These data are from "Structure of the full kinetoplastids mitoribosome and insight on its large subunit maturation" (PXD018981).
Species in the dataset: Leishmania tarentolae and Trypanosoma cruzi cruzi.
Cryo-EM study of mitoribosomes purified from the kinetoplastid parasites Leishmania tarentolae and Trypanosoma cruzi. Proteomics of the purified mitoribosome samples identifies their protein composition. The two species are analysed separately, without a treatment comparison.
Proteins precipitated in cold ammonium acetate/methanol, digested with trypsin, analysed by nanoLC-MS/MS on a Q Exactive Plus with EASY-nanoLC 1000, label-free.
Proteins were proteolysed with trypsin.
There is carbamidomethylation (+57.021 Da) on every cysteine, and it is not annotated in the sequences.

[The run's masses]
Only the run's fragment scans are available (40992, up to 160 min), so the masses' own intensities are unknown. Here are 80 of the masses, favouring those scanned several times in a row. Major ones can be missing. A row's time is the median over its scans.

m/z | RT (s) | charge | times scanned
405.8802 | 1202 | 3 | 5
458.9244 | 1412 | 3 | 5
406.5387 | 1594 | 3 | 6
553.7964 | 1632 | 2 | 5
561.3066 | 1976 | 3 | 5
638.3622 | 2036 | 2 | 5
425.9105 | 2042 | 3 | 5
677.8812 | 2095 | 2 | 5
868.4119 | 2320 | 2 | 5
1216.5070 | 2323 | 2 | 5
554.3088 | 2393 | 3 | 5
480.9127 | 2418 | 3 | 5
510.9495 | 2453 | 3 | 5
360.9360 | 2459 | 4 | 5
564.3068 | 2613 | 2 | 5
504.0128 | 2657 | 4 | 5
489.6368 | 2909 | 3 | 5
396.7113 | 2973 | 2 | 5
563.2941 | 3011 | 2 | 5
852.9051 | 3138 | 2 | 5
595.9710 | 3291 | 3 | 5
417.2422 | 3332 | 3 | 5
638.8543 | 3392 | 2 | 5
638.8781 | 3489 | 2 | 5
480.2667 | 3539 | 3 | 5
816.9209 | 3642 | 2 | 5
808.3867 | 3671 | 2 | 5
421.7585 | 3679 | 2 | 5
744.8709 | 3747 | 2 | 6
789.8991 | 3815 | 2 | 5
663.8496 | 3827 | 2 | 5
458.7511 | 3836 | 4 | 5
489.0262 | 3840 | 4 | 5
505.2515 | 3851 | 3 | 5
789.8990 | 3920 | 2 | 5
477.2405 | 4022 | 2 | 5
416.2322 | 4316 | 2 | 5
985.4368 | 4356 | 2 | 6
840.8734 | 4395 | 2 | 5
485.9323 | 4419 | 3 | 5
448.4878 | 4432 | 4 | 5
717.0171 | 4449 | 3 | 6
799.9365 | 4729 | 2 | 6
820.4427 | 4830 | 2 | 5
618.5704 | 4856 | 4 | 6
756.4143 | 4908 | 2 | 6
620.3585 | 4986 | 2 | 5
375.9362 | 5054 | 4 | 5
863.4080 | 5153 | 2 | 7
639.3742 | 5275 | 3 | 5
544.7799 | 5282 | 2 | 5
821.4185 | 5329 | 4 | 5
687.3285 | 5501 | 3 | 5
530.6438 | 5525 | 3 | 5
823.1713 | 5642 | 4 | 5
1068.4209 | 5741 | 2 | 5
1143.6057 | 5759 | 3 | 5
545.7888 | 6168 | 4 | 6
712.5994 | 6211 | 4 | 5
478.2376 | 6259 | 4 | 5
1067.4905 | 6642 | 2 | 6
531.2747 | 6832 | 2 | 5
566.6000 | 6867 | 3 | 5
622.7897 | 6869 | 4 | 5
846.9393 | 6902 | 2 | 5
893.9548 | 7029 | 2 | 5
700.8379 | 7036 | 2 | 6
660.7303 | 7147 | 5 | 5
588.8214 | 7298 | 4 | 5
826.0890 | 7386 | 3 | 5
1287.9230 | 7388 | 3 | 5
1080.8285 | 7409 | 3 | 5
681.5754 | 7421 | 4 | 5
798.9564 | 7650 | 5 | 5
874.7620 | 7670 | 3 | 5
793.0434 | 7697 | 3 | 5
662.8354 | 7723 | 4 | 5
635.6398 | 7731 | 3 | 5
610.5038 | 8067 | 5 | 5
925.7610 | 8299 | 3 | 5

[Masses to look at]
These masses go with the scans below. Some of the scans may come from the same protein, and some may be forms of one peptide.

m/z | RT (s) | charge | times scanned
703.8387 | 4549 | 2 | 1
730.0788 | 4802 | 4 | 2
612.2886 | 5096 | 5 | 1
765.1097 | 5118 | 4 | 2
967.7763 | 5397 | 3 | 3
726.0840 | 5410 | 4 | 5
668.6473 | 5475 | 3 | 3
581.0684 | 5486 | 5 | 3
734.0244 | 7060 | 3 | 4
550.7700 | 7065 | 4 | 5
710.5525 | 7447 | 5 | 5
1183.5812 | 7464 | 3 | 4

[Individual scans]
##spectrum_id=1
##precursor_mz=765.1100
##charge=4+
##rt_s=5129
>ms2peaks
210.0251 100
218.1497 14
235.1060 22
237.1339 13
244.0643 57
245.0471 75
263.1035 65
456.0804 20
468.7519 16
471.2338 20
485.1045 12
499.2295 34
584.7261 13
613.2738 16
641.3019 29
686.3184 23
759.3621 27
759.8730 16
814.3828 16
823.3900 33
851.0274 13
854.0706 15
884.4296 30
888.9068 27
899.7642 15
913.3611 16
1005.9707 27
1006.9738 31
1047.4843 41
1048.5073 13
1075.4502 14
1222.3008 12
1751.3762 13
Peaks accounted for:
468.7519	y9++
759.3621	y16++
823.3900	y17++
888.9068	y18++
1005.9707	y20++
263.1035	b2+
499.2295	b4+
613.2738	b6+
884.4296	b9+
1047.4843	b10+
641.3019	b12++
814.3828	y17-H2O++
235.1060	a2+
471.2338	a4+
237.1339	internal VH
Best hit: DFVHGGSIAYPHMQGSGGAHDSYAAAAARR
Conf.: high, 90%
Not ruled out: none
From: Uncharacterized protein (LtaPh_2719700, A0A640KKQ5)

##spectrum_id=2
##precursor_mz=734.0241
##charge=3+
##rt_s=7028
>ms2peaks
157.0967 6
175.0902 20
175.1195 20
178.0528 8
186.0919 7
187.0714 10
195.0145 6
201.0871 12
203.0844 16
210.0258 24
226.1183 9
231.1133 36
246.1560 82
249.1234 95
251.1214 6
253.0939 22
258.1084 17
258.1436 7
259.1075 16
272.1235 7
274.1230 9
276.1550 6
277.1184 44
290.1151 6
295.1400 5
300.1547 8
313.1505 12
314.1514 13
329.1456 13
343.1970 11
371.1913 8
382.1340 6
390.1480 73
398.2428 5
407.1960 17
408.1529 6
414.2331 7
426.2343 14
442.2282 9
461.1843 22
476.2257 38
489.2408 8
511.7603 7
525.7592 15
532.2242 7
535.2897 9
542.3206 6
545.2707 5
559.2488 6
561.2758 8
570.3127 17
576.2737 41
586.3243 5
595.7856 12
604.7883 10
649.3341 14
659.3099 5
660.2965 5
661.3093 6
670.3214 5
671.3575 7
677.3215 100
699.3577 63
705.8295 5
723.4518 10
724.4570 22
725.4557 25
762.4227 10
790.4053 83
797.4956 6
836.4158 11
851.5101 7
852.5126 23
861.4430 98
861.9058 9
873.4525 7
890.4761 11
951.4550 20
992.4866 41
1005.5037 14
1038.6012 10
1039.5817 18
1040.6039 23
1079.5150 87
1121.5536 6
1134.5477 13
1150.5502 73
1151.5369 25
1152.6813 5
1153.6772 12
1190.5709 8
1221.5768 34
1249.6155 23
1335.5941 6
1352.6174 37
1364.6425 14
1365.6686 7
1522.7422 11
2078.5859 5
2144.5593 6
Peaks accounted for:
175.1195	y1+
246.1560	y2+
489.2408	y4+
576.2737	y5+
677.3215	y6+
790.4053	y7+
861.4430	y8+
992.4866	y9+
1079.5150	y10+
1150.5502	y11+
1249.6155	y12+
1364.6425	y13+
570.3127	b4+
699.3577	b5+
836.4158	b6+
476.2257	b7++
525.7592	b8++
1121.5536	b9+
561.2758	b9++
604.7883	b10++
670.3214	b11++
705.8295	b12++
559.2488	y5-NH3+
659.3099	y6-H2O+
660.2965	y6-NH3+
1190.5709	b10-H2O+
595.7856	b10-H2O++
661.3093	b11-H2O++
542.3206	a4+
671.3575	a5+
175.0902	internal MA-CO
187.0714	internal DA
203.0844	internal MA
253.0939	internal HD
258.1436	internal VAS
290.1151	internal ASM
382.1340	internal EHD
Best hit: RNWLEHDVASMALTSQDAR
Conf.: very high, 99%
Not ruled out: none
From: Uncharacterized protein (LtaPh_2719700, A0A640KKQ5)
Probably mixed in: EFMAAEGIMSEDQLNKMEK (3+, m/z 734.34): y2+ 276.1550, b2+ 277.1184, y3+ 407.1960, y4+ 535.2897, y5+ 649.3341, y6+ 762.4227, y7+ 890.4761, y8+ 1005.5037, y9+ 1134.5477, y10+ 1221.5768, y11+ 1352.6174

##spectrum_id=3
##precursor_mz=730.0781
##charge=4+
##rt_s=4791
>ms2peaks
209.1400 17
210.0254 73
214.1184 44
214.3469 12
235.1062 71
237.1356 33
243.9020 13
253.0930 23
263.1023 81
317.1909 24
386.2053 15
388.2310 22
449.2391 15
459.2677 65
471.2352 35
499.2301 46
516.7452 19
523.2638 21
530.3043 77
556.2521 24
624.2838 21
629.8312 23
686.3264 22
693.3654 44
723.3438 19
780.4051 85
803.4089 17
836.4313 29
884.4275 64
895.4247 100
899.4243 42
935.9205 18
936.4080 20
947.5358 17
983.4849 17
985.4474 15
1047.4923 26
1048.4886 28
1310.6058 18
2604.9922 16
Compared with scan 1, the neutral mass is about 140.13 Da lighter. Shared peaks include that scan's b2+, b4+, b9+ and b10+. Shifted by that mass, divided by the ion's charge: that scan's y20++ to 935.9205 (y19++ here).
Peaks accounted for:
317.1909	y3+
388.2310	y4+
459.2677	y5+
530.3043	y6+
693.3654	y7+
780.4051	y8+
895.4247	y9+
516.7452	y10++
935.9205	y19++
624.2838	y19+++
263.1023	b2+
499.2301	b4+
556.2521	b5+
884.4275	b9+
1047.4923	b10+
235.1062	a2+
471.2352	a4+
209.1400	internal VH-CO
214.1184	internal AAA
237.1356	internal VH
253.0930	internal HD
1048.4886	b10+ isotope
Best hit: DFVHGGSIAYPHM[+15.9949]QGSGGAHDSYAAAAAR
Conf.: high, 85%
Not ruled out: none
From: Uncharacterized protein (LtaPh_2719700, A0A640KKQ5)

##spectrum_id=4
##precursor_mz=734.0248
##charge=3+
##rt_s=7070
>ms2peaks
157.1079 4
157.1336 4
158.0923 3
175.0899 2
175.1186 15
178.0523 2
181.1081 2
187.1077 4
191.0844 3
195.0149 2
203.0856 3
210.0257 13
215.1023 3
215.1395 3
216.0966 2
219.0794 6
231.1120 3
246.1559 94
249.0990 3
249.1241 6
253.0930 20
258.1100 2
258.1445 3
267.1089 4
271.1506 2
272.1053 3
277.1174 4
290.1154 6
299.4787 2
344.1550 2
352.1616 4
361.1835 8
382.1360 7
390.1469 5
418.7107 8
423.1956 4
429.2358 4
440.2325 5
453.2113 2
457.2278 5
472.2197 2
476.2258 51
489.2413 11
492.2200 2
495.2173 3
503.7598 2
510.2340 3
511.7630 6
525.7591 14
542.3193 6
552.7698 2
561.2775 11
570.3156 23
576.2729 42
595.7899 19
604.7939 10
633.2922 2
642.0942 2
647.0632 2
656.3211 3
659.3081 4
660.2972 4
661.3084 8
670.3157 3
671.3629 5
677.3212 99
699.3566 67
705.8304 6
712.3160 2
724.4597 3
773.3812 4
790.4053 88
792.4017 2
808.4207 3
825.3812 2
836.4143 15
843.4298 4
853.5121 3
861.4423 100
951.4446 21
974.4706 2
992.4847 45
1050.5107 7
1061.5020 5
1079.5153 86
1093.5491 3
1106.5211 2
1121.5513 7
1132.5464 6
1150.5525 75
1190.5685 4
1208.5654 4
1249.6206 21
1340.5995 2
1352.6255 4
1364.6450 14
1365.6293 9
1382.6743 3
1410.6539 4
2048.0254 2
The same precursor as scan 2. Recurring here: that scan's y6+, y7+, y8+, y9+, y10+, y11+, y12+ and y13+.
Peaks accounted for:
175.1186	y1+
246.1559	y2+
361.1835	y3+
489.2413	y4+
576.2729	y5+
677.3212	y6+
790.4053	y7+
861.4423	y8+
992.4847	y9+
1079.5153	y10+
1150.5525	y11+
1249.6206	y12+
1364.6450	y13+
271.1506	b2+
457.2278	b3+
570.3156	b4+
699.3566	b5+
836.4143	b6+
418.7107	b6++
951.4446	b7+
476.2258	b7++
1050.5107	b8+
525.7591	b8++
1121.5513	b9+
561.2775	b9++
604.7939	b10++
670.3157	b11++
1410.6539	b12+
705.8304	b12++
157.1079	y1-H2O+
158.0923	y1-NH3+
344.1550	y3-NH3+
472.2197	y4-NH3+
659.3081	y6-H2O+
660.2972	y6-NH3+
773.3812	y7-NH3+
843.4298	y8-H2O+
974.4706	y9-H2O+
1061.5020	y10-H2O+
1132.5464	y11-H2O+
552.7698	b9-NH3++
1190.5685	b10-H2O+
595.7899	b10-H2O++
661.3084	b11-H2O++
429.2358	a3+
542.3193	a4+
671.3629	a5+
808.4207	a6+
1093.5491	a9+
175.0899	internal MA-CO
187.1077	internal DV-CO
191.0844	internal SM-CO
203.0856	internal MA
215.1023	internal DV
215.1395	internal LT
216.0966	internal SQ
219.0794	internal SM
249.0990	internal EH-H2O
253.0930	internal HD
258.1445	internal VAS
267.1089	internal EH
272.1053	internal ASM-H2O
290.1154	internal ASM
352.1616	internal HDV
382.1360	internal EHD
423.1956	internal HDVA
495.2173	internal LEHD
Best hit: RNWLEHDVASMALTSQDAR
Conf.: very high, 99%
Not ruled out: none
From: Uncharacterized protein (LtaPh_2719700, A0A640KKQ5)

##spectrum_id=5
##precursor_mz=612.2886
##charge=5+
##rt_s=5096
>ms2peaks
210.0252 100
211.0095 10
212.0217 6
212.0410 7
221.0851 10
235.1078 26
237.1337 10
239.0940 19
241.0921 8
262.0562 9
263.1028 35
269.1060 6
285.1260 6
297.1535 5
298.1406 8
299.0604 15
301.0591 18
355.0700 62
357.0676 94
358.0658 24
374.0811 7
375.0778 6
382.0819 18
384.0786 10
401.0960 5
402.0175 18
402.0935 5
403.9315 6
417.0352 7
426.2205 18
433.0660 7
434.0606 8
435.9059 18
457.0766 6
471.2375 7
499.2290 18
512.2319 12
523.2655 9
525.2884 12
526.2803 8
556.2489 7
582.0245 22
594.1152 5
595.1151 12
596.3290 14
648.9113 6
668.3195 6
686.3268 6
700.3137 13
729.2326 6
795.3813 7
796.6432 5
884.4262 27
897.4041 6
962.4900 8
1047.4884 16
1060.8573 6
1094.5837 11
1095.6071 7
The same neutral mass as scan 1, at another charge. Shared peaks include scan 1's b2+, b4+, b9+ and b10+.
Peaks accounted for:
263.1028	b2+
499.2290	b4+
556.2489	b5+
884.4262	b9+
1047.4884	b10+
795.3813	b8-H2O+
235.1078	a2+
471.2375	a4+
Best hit: DFVHGGSIAYPHMQGSGGAHDSYAAAAARR
Conf.: low, 60%
Not ruled out: none
From: Uncharacterized protein (LtaPh_2719700, A0A640KKQ5), if the peptide is right

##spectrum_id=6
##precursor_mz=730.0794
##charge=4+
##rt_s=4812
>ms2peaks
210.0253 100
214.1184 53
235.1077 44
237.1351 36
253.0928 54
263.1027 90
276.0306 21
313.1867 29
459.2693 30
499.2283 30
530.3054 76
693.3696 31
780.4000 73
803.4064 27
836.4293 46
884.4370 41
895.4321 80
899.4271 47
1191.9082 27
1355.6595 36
The same precursor as scan 3 and at about the same time. Recurring here: scan 3's b2+, b4+, b9+, y5+, y6+, y7+, y8+ and y9+.
Peaks accounted for:
459.2693	y5+
530.3054	y6+
693.3696	y7+
780.4000	y8+
895.4321	y9+
263.1027	b2+
499.2283	b4+
884.4370	b9+
235.1077	a2+
214.1184	internal AAA
237.1351	internal VH
253.0928	internal HD
Best hit: DFVHGGSIAYPHM[+15.9949]QGSGGAHDSYAAAAAR
Conf.: high, 90%
Not ruled out: none
From: Uncharacterized protein (LtaPh_2719700, A0A640KKQ5)

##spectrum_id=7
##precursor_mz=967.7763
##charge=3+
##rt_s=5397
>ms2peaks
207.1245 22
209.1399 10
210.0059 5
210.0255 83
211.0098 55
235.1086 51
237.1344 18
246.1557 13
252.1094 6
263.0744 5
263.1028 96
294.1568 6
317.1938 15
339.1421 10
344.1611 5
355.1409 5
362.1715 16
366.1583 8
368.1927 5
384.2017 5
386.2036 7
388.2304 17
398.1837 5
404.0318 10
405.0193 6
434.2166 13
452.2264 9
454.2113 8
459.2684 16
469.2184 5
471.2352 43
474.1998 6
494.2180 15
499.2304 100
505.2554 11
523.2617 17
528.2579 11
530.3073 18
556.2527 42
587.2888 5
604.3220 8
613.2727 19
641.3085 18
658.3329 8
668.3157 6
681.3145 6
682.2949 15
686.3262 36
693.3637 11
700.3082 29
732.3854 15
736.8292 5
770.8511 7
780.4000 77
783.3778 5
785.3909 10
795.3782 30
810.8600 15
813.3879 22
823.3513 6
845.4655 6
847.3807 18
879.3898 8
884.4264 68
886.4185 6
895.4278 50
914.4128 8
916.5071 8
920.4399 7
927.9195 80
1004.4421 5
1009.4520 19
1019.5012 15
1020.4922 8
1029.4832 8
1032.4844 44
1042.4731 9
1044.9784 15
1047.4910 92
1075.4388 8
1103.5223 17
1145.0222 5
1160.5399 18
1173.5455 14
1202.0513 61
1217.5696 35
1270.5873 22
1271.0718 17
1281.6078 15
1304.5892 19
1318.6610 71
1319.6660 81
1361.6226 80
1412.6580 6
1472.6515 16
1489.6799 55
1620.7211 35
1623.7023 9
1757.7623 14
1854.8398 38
Compared with scan 3, this peptide measures about 15.98 Da lighter. Shared peaks include that scan's b10+, y3+, y4+, y5+, y6+, y7+, y8+ and y9+. Shifted by that mass, divided by the ion's charge: scan 3's y19++ to 927.9195.
Peaks accounted for:
246.1557	y2+
317.1938	y3+
388.2304	y4+
459.2684	y5+
530.3073	y6+
693.3637	y7+
780.4000	y8+
895.4278	y9+
1032.4844	y10+
1103.5223	y11+
1160.5399	y12+
1217.5696	y13+
1304.5892	y14+
1361.6226	y15+
681.3145	y15++
1489.6799	y16+
1620.7211	y17+
810.8600	y17++
1757.7623	y18+
879.3898	y18++
1854.8398	y19+
927.9195	y19++
1009.4520	y20++
1044.9784	y21++
1145.0222	y23++
1173.5455	y24++
1202.0513	y25++
1270.5873	y26++
263.1028	b2+
362.1715	b3+
499.2304	b4+
556.2527	b5+
613.2727	b6+
700.3082	b7+
813.3879	b8+
884.4264	b9+
1047.4910	b10+
1281.6078	b12+
641.3085	b12++
1412.6580	b13+
770.8511	b14++
1472.6515	y16-NH3+
736.8292	y16-NH3++
344.1611	b3-H2O+
682.2949	b7-H2O+
795.3782	b8-H2O+
1029.4832	b10-H2O+
235.1086	a2+
471.2352	a4+
528.2579	a5+
785.3909	a8+
1019.5012	a10+
209.1399	internal VH-CO
237.1344	internal VH
252.1094	internal HGG
294.1568	internal VHG
339.1421	internal HGGS
366.1583	internal PHM
384.2017	internal FVH
398.1837	internal YPH
469.2184	internal AYPH
494.2180	internal PHMQ
Best hit: DFVHGGSIAYPHMQGSGGAHDSYAAAAAR
Conf.: very high, 99%
Not ruled out: none
From: Uncharacterized protein (LtaPh_2719700, A0A640KKQ5)

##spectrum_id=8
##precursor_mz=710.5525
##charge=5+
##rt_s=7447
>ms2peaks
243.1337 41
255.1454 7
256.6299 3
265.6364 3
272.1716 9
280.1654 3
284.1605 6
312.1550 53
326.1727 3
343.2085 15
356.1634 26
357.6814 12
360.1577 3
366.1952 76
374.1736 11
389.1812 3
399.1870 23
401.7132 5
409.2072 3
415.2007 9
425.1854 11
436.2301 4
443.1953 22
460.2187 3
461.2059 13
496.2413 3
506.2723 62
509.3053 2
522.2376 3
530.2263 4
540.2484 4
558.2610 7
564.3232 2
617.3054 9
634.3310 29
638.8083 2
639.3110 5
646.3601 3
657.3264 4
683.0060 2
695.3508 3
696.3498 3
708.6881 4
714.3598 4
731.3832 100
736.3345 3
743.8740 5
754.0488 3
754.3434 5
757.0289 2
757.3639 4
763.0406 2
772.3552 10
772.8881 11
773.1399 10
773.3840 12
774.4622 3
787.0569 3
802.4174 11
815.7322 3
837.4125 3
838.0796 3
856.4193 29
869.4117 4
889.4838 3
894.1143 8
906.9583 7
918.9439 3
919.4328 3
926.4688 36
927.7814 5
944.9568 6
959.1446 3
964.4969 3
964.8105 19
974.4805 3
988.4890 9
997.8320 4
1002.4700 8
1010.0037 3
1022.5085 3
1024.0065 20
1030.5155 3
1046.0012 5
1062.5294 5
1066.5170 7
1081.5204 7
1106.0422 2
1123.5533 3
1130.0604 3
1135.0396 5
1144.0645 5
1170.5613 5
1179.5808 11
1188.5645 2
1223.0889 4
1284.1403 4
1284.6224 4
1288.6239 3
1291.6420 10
Peaks accounted for:
272.1716	y2+
343.2085	y3+
506.2723	y4+
634.3310	y5+
731.3832	y6+
366.1952	y6++
802.4174	y7+
401.7132	y7++
1022.5085	y9+
1123.5533	y10+
1291.6420	y12+
944.9568	y16++
1002.4700	y17++
1066.5170	y18++
1135.0396	y19++
757.0289	y19+++
1170.5613	y20++
837.4125	y22+++
1284.1403	y23++
856.4193	y23+++
894.1143	y24+++
926.4688	y25+++
964.8105	y26+++
997.8320	y27+++
243.1337	b2+
374.1736	b3+
461.2059	b4+
558.2610	b5+
657.3264	b6+
772.3552	b7+
869.4117	b8+
255.1454	y2-NH3+
617.3054	y5-NH3+
714.3598	y6-NH3+
357.6814	y6-NH3++
772.8881	y14-H2O++
773.3840	y14-NH3++
356.1634	b3-H2O+
443.1953	b4-H2O+
540.2484	b5-H2O+
639.3110	b6-H2O+
754.3434	b7-H2O+
284.1605	internal SPV
312.1550	internal PVD
326.1727	internal DPL
389.1812	internal PQY
399.1870	internal SPVD
409.2072	internal PVDP
415.2007	internal MSPV
460.2187	internal YAPQ
509.3053	internal PLGGLA
757.3639	y19+++ isotope
Best hit: ELMSPVDPLGGLAHKDYYRDPATGYAPQYAPR
Conf.: very high, 99%
Not ruled out: none
From: Uncharacterized protein (LtaPh_2719700, A0A640KKQ5)

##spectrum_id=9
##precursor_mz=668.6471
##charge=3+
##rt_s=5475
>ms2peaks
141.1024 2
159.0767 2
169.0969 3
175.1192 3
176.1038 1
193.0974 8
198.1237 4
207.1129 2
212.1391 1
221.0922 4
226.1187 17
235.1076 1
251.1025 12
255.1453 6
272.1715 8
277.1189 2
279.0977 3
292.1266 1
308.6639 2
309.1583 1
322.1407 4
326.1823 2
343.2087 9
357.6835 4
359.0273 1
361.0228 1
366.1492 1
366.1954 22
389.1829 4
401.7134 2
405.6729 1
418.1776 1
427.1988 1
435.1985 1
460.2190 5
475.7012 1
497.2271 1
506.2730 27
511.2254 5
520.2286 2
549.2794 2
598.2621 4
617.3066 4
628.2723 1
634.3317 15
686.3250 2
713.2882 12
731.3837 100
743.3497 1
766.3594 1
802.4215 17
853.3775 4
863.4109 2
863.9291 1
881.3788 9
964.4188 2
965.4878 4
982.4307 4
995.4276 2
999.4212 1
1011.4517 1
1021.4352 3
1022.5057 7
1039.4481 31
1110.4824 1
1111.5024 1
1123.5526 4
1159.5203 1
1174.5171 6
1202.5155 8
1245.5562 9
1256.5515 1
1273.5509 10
Against scan 8, this peptide measures about 1544.81 Da lighter. Shared peaks include scan 8's y4+, y5+, y6+, y6++, y7+, y7++, y9+ and y10+.
Peaks accounted for:
175.1192	y1+
272.1715	y2+
343.2087	y3+
506.2730	y4+
634.3317	y5+
731.3837	y6+
366.1954	y6++
802.4215	y7+
401.7134	y7++
965.4878	y8+
1022.5057	y9+
1123.5526	y10+
279.0977	b2+
598.2621	b4+
713.2882	b5+
405.6729	b6++
881.3788	b7+
982.4307	b8+
1039.4481	b9+
520.2286	b9++
1202.5155	b10+
1273.5509	b11+
255.1453	y2-NH3+
326.1823	y3-NH3+
617.3066	y5-NH3+
309.1583	y5-NH3++
357.6835	y6-NH3++
964.4188	b8-H2O+
1021.4352	b9-H2O+
511.2254	b9-H2O++
628.2723	b11-H2O++
251.1025	a2+
1011.4517	a9+
1174.5171	a10+
1245.5562	a11+
141.1024	internal PA-CO
159.0767	internal TG
169.0969	internal PA
193.0974	internal GY-CO
198.1237	internal PQ-CO
207.1129	internal YA-CO
221.0922	internal GY
226.1187	internal PQ
235.1076	internal YA
292.1266	internal QY
322.1407	internal TGY
389.1829	internal PQY
435.1985	internal YRD
460.2190	internal YAPQ
Best hit: DYYRDPATGYAPQYAPR
Conf.: very high, 99%
Not ruled out: none
From: Uncharacterized protein (LtaPh_2719700, A0A640KKQ5)

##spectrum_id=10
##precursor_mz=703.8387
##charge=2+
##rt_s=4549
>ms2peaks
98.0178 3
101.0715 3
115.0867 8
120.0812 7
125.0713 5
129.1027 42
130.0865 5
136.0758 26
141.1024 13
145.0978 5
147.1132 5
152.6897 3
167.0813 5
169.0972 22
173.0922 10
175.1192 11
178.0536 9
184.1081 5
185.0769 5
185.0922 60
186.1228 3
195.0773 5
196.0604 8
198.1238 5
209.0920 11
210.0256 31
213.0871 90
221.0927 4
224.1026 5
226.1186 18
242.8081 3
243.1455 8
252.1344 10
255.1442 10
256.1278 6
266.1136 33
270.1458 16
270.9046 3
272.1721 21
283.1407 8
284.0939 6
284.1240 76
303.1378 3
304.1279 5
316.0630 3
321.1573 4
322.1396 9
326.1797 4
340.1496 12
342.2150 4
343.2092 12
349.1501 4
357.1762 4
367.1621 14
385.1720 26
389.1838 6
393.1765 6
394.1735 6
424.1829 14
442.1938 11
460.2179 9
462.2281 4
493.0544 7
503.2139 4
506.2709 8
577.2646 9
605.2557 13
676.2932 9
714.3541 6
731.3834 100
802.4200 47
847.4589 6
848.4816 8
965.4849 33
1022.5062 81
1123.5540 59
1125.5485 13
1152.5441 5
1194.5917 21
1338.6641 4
Relative to scan 9, this peptide measures about 597.26 Da lighter. Shared peaks include that scan's y2+, y3+, y4+, y6+, y7+, y8+, y9+ and y10+. Moved by the same mass: scan 9's b7+ to 284.1240 (b3+ here), b8+ to 385.1720 (b4+ here), b9+ to 442.1938 (b5+ here), b10+ to 605.2557 (b6+ here), b11+ to 676.2932 (b7+ here).
Peaks accounted for:
175.1192	y1+
272.1721	y2+
343.2092	y3+
506.2709	y4+
731.3834	y6+
802.4200	y7+
965.4849	y8+
1022.5062	y9+
1123.5540	y10+
1194.5917	y11+
213.0871	b2+
284.1240	b3+
385.1720	b4+
442.1938	b5+
605.2557	b6+
676.2932	b7+
255.1442	y2-NH3+
326.1797	y3-NH3+
714.3541	y6-NH3+
195.0773	b2-H2O+
266.1136	b3-H2O+
367.1621	b4-H2O+
424.1829	b5-H2O+
185.0922	a2+
256.1278	a3+
357.1762	a4+
577.2646	a6+
141.1024	internal PA-CO
145.0978	internal AT-CO
169.0972	internal PA
173.0922	internal AT
198.1238	internal PQ-CO
221.0927	internal GY
226.1186	internal PQ
252.1344	internal PAT-H2O
270.1458	internal PAT
304.1279	internal TGY-H2O
322.1396	internal TGY
389.1838	internal PQY
393.1765	internal ATGY
460.2179	internal YAPQ
101.0715	immonium Q
136.0758	immonium Y
Best hit: DPATGYAPQYAPR
Conf.: very high, 99%
Not ruled out: none
From: Uncharacterized protein (LtaPh_2719700, A0A640KKQ5)

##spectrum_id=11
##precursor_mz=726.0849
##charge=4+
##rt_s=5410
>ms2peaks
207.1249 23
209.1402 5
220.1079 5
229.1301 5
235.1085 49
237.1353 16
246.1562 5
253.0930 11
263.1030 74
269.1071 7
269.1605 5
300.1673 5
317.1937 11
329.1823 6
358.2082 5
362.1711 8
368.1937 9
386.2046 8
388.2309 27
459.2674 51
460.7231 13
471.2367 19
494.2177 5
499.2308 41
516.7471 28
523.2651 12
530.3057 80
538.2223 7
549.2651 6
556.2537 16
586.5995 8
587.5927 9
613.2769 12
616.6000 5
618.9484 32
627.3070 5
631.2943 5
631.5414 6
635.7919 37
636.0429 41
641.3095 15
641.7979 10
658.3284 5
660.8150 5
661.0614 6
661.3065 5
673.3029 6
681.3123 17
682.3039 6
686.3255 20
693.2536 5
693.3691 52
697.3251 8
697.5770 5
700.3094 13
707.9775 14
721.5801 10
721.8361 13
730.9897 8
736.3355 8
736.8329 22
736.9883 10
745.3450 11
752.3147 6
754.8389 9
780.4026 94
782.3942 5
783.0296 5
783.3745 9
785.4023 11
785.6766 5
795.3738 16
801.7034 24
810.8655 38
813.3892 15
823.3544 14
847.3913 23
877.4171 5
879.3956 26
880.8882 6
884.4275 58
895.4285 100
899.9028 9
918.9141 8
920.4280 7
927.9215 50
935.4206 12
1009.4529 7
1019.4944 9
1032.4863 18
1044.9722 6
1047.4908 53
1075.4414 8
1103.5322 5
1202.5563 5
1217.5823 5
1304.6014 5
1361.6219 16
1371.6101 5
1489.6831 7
The same neutral mass as scan 7, at another charge and at about the same time. Recurring here: scan 7's y15+, y15++, y16+, y17++, y18++, y19++, y20++ and y21++.
Peaks accounted for:
246.1562	y2+
317.1937	y3+
388.2309	y4+
459.2674	y5+
530.3057	y6+
693.3691	y7+
780.4026	y8+
895.4285	y9+
1032.4863	y10+
516.7471	y10++
1103.5322	y11+
1304.6014	y14+
1361.6219	y15+
681.3123	y15++
1489.6831	y16+
745.3450	y16++
810.8655	y17++
879.3956	y18++
586.5995	y18+++
927.9215	y19++
618.9484	y19+++
1009.4529	y20++
673.3029	y20+++
1044.9722	y21++
801.7034	y25+++
847.3913	y26+++
635.7919	y26++++
697.3251	y28++++
263.1030	b2+
362.1711	b3+
499.2308	b4+
556.2537	b5+
613.2769	b6+
700.3094	b7+
813.3892	b8+
884.4275	b9+
1047.4908	b10+
641.3095	b12++
899.9028	b18++
935.4206	b19++
707.9775	b21+++
736.9883	b22+++
229.1301	y2-NH3+
300.1673	y3-NH3+
877.4171	y9-H2O+
736.3355	y16-H2O++
736.8329	y16-NH3++
918.9141	y19-H2O++
795.3738	b8-H2O+
235.1085	a2+
471.2367	a4+
1019.4944	a10+
721.5801	prec-H2O++++
721.8361	prec-NH3++++
209.1402	internal VH-CO
237.1353	internal VH
253.0930	internal HD
269.1071	internal HM
329.1823	internal GSIA
494.2177	internal PHMQ
636.0429	y26++++ isotope
697.5770	y28++++ isotope
Best hit: DFVHGGSIAYPHMQGSGGAHDSYAAAAAR
Conf.: very high, 99%
Not ruled out: none
From: Uncharacterized protein (LtaPh_2719700, A0A640KKQ5)

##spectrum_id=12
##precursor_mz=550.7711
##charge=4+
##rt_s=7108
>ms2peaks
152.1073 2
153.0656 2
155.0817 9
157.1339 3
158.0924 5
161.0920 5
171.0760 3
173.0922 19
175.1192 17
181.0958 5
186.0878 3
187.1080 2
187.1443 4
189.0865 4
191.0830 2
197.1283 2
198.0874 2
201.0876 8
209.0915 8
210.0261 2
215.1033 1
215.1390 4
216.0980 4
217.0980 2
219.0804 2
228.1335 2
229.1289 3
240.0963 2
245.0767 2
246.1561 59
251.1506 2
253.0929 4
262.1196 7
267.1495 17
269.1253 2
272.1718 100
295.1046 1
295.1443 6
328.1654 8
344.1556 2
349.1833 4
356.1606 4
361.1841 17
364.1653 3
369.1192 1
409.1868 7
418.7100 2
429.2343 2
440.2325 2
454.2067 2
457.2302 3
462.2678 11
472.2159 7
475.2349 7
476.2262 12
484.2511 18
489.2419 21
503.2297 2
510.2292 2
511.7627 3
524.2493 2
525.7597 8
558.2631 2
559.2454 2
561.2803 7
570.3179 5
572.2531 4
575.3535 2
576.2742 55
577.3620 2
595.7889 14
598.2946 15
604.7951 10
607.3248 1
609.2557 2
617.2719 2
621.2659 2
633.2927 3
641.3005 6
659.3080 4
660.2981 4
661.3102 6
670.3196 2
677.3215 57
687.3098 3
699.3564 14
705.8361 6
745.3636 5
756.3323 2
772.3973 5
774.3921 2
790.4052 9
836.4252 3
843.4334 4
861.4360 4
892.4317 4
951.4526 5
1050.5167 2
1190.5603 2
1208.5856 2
The same neutral mass as scan 4, at another charge. Shared peaks include scan 4's y1+, y2+, y3+, y4+, y5+, y6+, y7+ and y8+.
Peaks accounted for:
175.1192	y1+
246.1561	y2+
361.1841	y3+
181.0958	y3++
489.2419	y4+
576.2742	y5+
677.3215	y6+
790.4052	y7+
861.4360	y8+
457.2302	b3+
570.3179	b4+
699.3564	b5+
836.4252	b6+
418.7100	b6++
951.4526	b7+
476.2262	b7++
1050.5167	b8+
525.7597	b8++
561.2803	b9++
1208.5856	b10+
604.7951	b10++
670.3196	b11++
705.8361	b12++
158.0924	y1-NH3+
229.1289	y2-NH3+
344.1556	y3-NH3+
472.2159	y4-NH3+
558.2631	y5-H2O+
559.2454	y5-NH3+
659.3080	y6-H2O+
660.2981	y6-NH3+
772.3973	y7-H2O+
843.4334	y8-H2O+
1190.5603	b10-H2O+
595.7889	b10-H2O++
661.3102	b11-H2O++
429.2343	a3+
161.0920	internal TS-CO
171.0760	internal TS-H2O
187.1080	internal DV-CO
187.1443	internal LT-CO
189.0865	internal TS
197.1283	internal LT-H2O
198.0874	internal SQ-H2O
215.1033	internal DV
215.1390	internal LT
216.0980	internal SQ
219.0804	internal SM
253.0929	internal HD
Best hit: RNWLEHDVASMALTSQDAR
Conf.: very high, 99%
Not ruled out: none
From: Uncharacterized protein (LtaPh_2719700, A0A640KKQ5)

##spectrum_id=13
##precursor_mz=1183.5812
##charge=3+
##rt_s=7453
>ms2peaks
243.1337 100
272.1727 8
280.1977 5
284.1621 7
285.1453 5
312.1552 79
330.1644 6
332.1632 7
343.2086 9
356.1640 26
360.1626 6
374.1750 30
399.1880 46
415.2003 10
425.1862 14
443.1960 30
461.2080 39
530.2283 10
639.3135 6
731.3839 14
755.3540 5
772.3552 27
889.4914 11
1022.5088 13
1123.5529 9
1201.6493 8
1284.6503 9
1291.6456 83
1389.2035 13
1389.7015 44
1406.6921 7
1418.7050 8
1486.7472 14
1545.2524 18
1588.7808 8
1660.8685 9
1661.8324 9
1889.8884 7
Same neutral mass as scan 8, at another charge and at about the same time. The peaks in common include scan 8's b4+, b7+, y2+, y3+, y6+, y9+, y10+ and y12+.
Peaks accounted for:
272.1727	y2+
343.2086	y3+
731.3839	y6+
1022.5088	y9+
1123.5529	y10+
1291.6456	y12+
1389.2035	y25++
243.1337	b2+
374.1750	b3+
461.2080	b4+
772.3552	b7+
356.1640	b3-H2O+
443.1960	b4-H2O+
639.3135	b6-H2O+
284.1621	internal SPV
312.1552	internal PVD
332.1632	internal LMS
399.1880	internal SPVD
415.2003	internal MSPV
Best hit: ELMSPVDPLGGLAHKDYYRDPATGYAPQYAPR
Conf.: high, 90%
Not ruled out: none
From: Uncharacterized protein (LtaPh_2719700, A0A640KKQ5)

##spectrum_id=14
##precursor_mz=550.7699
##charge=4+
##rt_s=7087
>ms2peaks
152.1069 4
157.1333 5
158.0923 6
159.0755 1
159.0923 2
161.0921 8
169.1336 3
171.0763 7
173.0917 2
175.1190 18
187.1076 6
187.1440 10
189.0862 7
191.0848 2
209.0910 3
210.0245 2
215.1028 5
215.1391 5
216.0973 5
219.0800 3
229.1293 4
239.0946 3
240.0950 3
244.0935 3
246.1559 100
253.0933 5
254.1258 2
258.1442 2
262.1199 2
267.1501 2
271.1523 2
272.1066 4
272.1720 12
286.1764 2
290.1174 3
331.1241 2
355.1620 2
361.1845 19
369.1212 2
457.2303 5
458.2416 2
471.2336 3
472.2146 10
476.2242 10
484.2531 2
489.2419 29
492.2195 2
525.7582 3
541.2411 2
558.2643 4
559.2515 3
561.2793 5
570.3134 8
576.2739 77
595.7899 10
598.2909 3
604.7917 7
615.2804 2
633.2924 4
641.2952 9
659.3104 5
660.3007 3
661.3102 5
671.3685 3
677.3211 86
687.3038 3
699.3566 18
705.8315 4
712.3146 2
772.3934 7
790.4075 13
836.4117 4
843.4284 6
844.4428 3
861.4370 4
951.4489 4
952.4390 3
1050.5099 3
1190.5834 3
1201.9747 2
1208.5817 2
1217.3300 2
The same neutral mass as scan 2, at another charge. The peaks in common include that scan's b12++, y1+, y2+, y4+, y5+, y6+, y7+ and y8+.
Peaks accounted for:
175.1190	y1+
246.1559	y2+
361.1845	y3+
489.2419	y4+
576.2739	y5+
677.3211	y6+
790.4075	y7+
861.4370	y8+
271.1523	b2+
457.2303	b3+
570.3134	b4+
699.3566	b5+
836.4117	b6+
951.4489	b7+
476.2242	b7++
1050.5099	b8+
525.7582	b8++
561.2793	b9++
1208.5817	b10+
604.7917	b10++
705.8315	b12++
158.0923	y1-NH3+
229.1293	y2-NH3+
471.2336	y4-H2O+
472.2146	y4-NH3+
558.2643	y5-H2O+
559.2515	y5-NH3+
659.3104	y6-H2O+
660.3007	y6-NH3+
772.3934	y7-H2O+
843.4284	y8-H2O+
254.1258	b2-NH3+
595.7899	b10-H2O++
661.3102	b11-H2O++
159.0755	internal AS
161.0921	internal TS-CO
171.0763	internal TS-H2O
187.1076	internal DV-CO
187.1440	internal LT-CO
189.0862	internal TS
191.0848	internal SM-CO
215.1028	internal DV
215.1391	internal LT
216.0973	internal SQ
219.0800	internal SM
244.0935	internal QD
253.0933	internal HD
258.1442	internal VAS
272.1066	internal ASM-H2O
286.1764	internal ALT
290.1174	internal ASM
331.1241	internal SQD
159.0923	immonium W
Best hit: RNWLEHDVASMALTSQDAR
Conf.: very high, 99%
Not ruled out: none
From: Uncharacterized protein (LtaPh_2719700, A0A640KKQ5)

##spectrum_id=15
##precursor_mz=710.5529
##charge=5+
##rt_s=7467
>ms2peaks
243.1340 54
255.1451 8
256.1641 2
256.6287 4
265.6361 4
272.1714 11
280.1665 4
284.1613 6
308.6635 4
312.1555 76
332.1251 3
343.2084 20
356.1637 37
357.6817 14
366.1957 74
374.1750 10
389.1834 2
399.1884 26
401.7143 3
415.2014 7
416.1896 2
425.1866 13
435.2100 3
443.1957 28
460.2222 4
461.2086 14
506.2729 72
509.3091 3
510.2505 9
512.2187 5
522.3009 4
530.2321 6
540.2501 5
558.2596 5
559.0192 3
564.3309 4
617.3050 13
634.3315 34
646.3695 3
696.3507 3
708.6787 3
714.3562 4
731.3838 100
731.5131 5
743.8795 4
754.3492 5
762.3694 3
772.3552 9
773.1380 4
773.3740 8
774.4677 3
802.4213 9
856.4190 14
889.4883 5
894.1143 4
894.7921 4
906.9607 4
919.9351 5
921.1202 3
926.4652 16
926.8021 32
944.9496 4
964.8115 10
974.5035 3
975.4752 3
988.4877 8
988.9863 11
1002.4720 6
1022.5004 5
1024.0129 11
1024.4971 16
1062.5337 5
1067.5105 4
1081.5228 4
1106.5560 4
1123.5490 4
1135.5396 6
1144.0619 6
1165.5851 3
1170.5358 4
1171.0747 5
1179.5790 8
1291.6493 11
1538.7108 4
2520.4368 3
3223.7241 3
The same precursor as scan 8 and at about the same time. Recurring here: that scan's y10+, y12+, y16++, y17++, y23+++, y24+++, y25+++ and y26+++.
Peaks accounted for:
272.1714	y2+
343.2084	y3+
506.2729	y4+
634.3315	y5+
731.3838	y6+
366.1957	y6++
802.4213	y7+
401.7143	y7++
1022.5004	y9+
1123.5490	y10+
1291.6493	y12+
944.9496	y16++
1002.4720	y17++
856.4190	y23+++
894.1143	y24+++
926.4652	y25+++
964.8115	y26+++
243.1340	b2+
374.1750	b3+
461.2086	b4+
558.2596	b5+
772.3552	b7+
255.1451	y2-NH3+
617.3050	y5-NH3+
714.3562	y6-NH3+
357.6817	y6-NH3++
773.3740	y14-NH3++
356.1637	b3-H2O+
443.1957	b4-H2O+
540.2501	b5-H2O+
754.3492	b7-H2O+
284.1613	internal SPV
312.1555	internal PVD
389.1834	internal PQY
399.1884	internal SPVD
415.2014	internal MSPV
460.2222	internal YAPQ
509.3091	internal PLGGLA
926.8021	y25+++ isotope
Best hit: ELMSPVDPLGGLAHKDYYRDPATGYAPQYAPR
Conf.: very high, 99%
Not ruled out: none
From: Uncharacterized protein (LtaPh_2719700, A0A640KKQ5)

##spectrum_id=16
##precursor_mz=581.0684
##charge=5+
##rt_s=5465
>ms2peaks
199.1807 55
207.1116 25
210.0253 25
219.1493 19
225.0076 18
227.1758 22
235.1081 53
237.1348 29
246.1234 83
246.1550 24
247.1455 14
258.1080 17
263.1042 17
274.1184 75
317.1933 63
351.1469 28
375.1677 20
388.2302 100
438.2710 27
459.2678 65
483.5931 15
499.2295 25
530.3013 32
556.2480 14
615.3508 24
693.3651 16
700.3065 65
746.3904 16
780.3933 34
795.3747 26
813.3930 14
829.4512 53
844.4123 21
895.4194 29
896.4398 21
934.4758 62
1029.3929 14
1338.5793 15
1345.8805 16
Same neutral mass as scan 7, in a different charge state. Recurring here: that scan's y2+, y3+, y4+, y5+, y6+, y7+, y8+ and y9+.
Peaks accounted for:
246.1550	y2+
317.1933	y3+
388.2302	y4+
459.2678	y5+
530.3013	y6+
693.3651	y7+
780.3933	y8+
895.4194	y9+
263.1042	b2+
499.2295	b4+
556.2480	b5+
700.3065	b7+
813.3930	b8+
795.3747	b8-H2O+
235.1081	a2+
219.1493	internal FV-CO
237.1348	internal VH
247.1455	internal FV
Best hit: DFVHGGSIAYPHMQGSGGAHDSYAAAAAR
Conf.: high, 90%
Not ruled out: none
From: Uncharacterized protein (LtaPh_2719700, A0A640KKQ5)

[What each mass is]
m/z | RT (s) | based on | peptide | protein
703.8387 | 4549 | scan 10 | DPATGYAPQYAPR | Uncharacterized protein (A0A640KKQ5)
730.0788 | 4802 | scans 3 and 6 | DFVHGGSIAYPHM[+15.9949]QGSGGAHDSYAAAAAR | Uncharacterized protein (A0A640KKQ5)
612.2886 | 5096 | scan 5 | DFVHGGSIAYPHMQGSGGAHDSYAAAAARR (uncertain) | Uncharacterized protein (A0A640KKQ5), if the peptide is right
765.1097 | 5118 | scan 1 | DFVHGGSIAYPHMQGSGGAHDSYAAAAARR | Uncharacterized protein (A0A640KKQ5)
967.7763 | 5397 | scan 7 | DFVHGGSIAYPHMQGSGGAHDSYAAAAAR | Uncharacterized protein (A0A640KKQ5)
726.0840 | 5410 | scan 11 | DFVHGGSIAYPHMQGSGGAHDSYAAAAAR | Uncharacterized protein (A0A640KKQ5)
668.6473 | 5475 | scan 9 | DYYRDPATGYAPQYAPR | Uncharacterized protein (A0A640KKQ5)
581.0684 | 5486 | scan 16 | DFVHGGSIAYPHMQGSGGAHDSYAAAAAR | Uncharacterized protein (A0A640KKQ5)
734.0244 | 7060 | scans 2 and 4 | RNWLEHDVASMALTSQDAR | Uncharacterized protein (A0A640KKQ5)
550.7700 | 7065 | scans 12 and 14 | RNWLEHDVASMALTSQDAR | Uncharacterized protein (A0A640KKQ5)
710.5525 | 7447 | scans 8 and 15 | ELMSPVDPLGGLAHKDYYRDPATGYAPQYAPR | Uncharacterized protein (A0A640KKQ5)
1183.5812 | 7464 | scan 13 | ELMSPVDPLGGLAHKDYYRDPATGYAPQYAPR | Uncharacterized protein (A0A640KKQ5)

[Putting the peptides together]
- Scans 1, 2, 3, 4, 6, 7, 8, 9, 10, 11, 12, 13, 14, 15 and 16: 6 peptides of Uncharacterized protein (LtaPh_2719700, A0A640KKQ5). These scans cover residues 112-191 of its 1249 residues. Scan 5 may belong here too.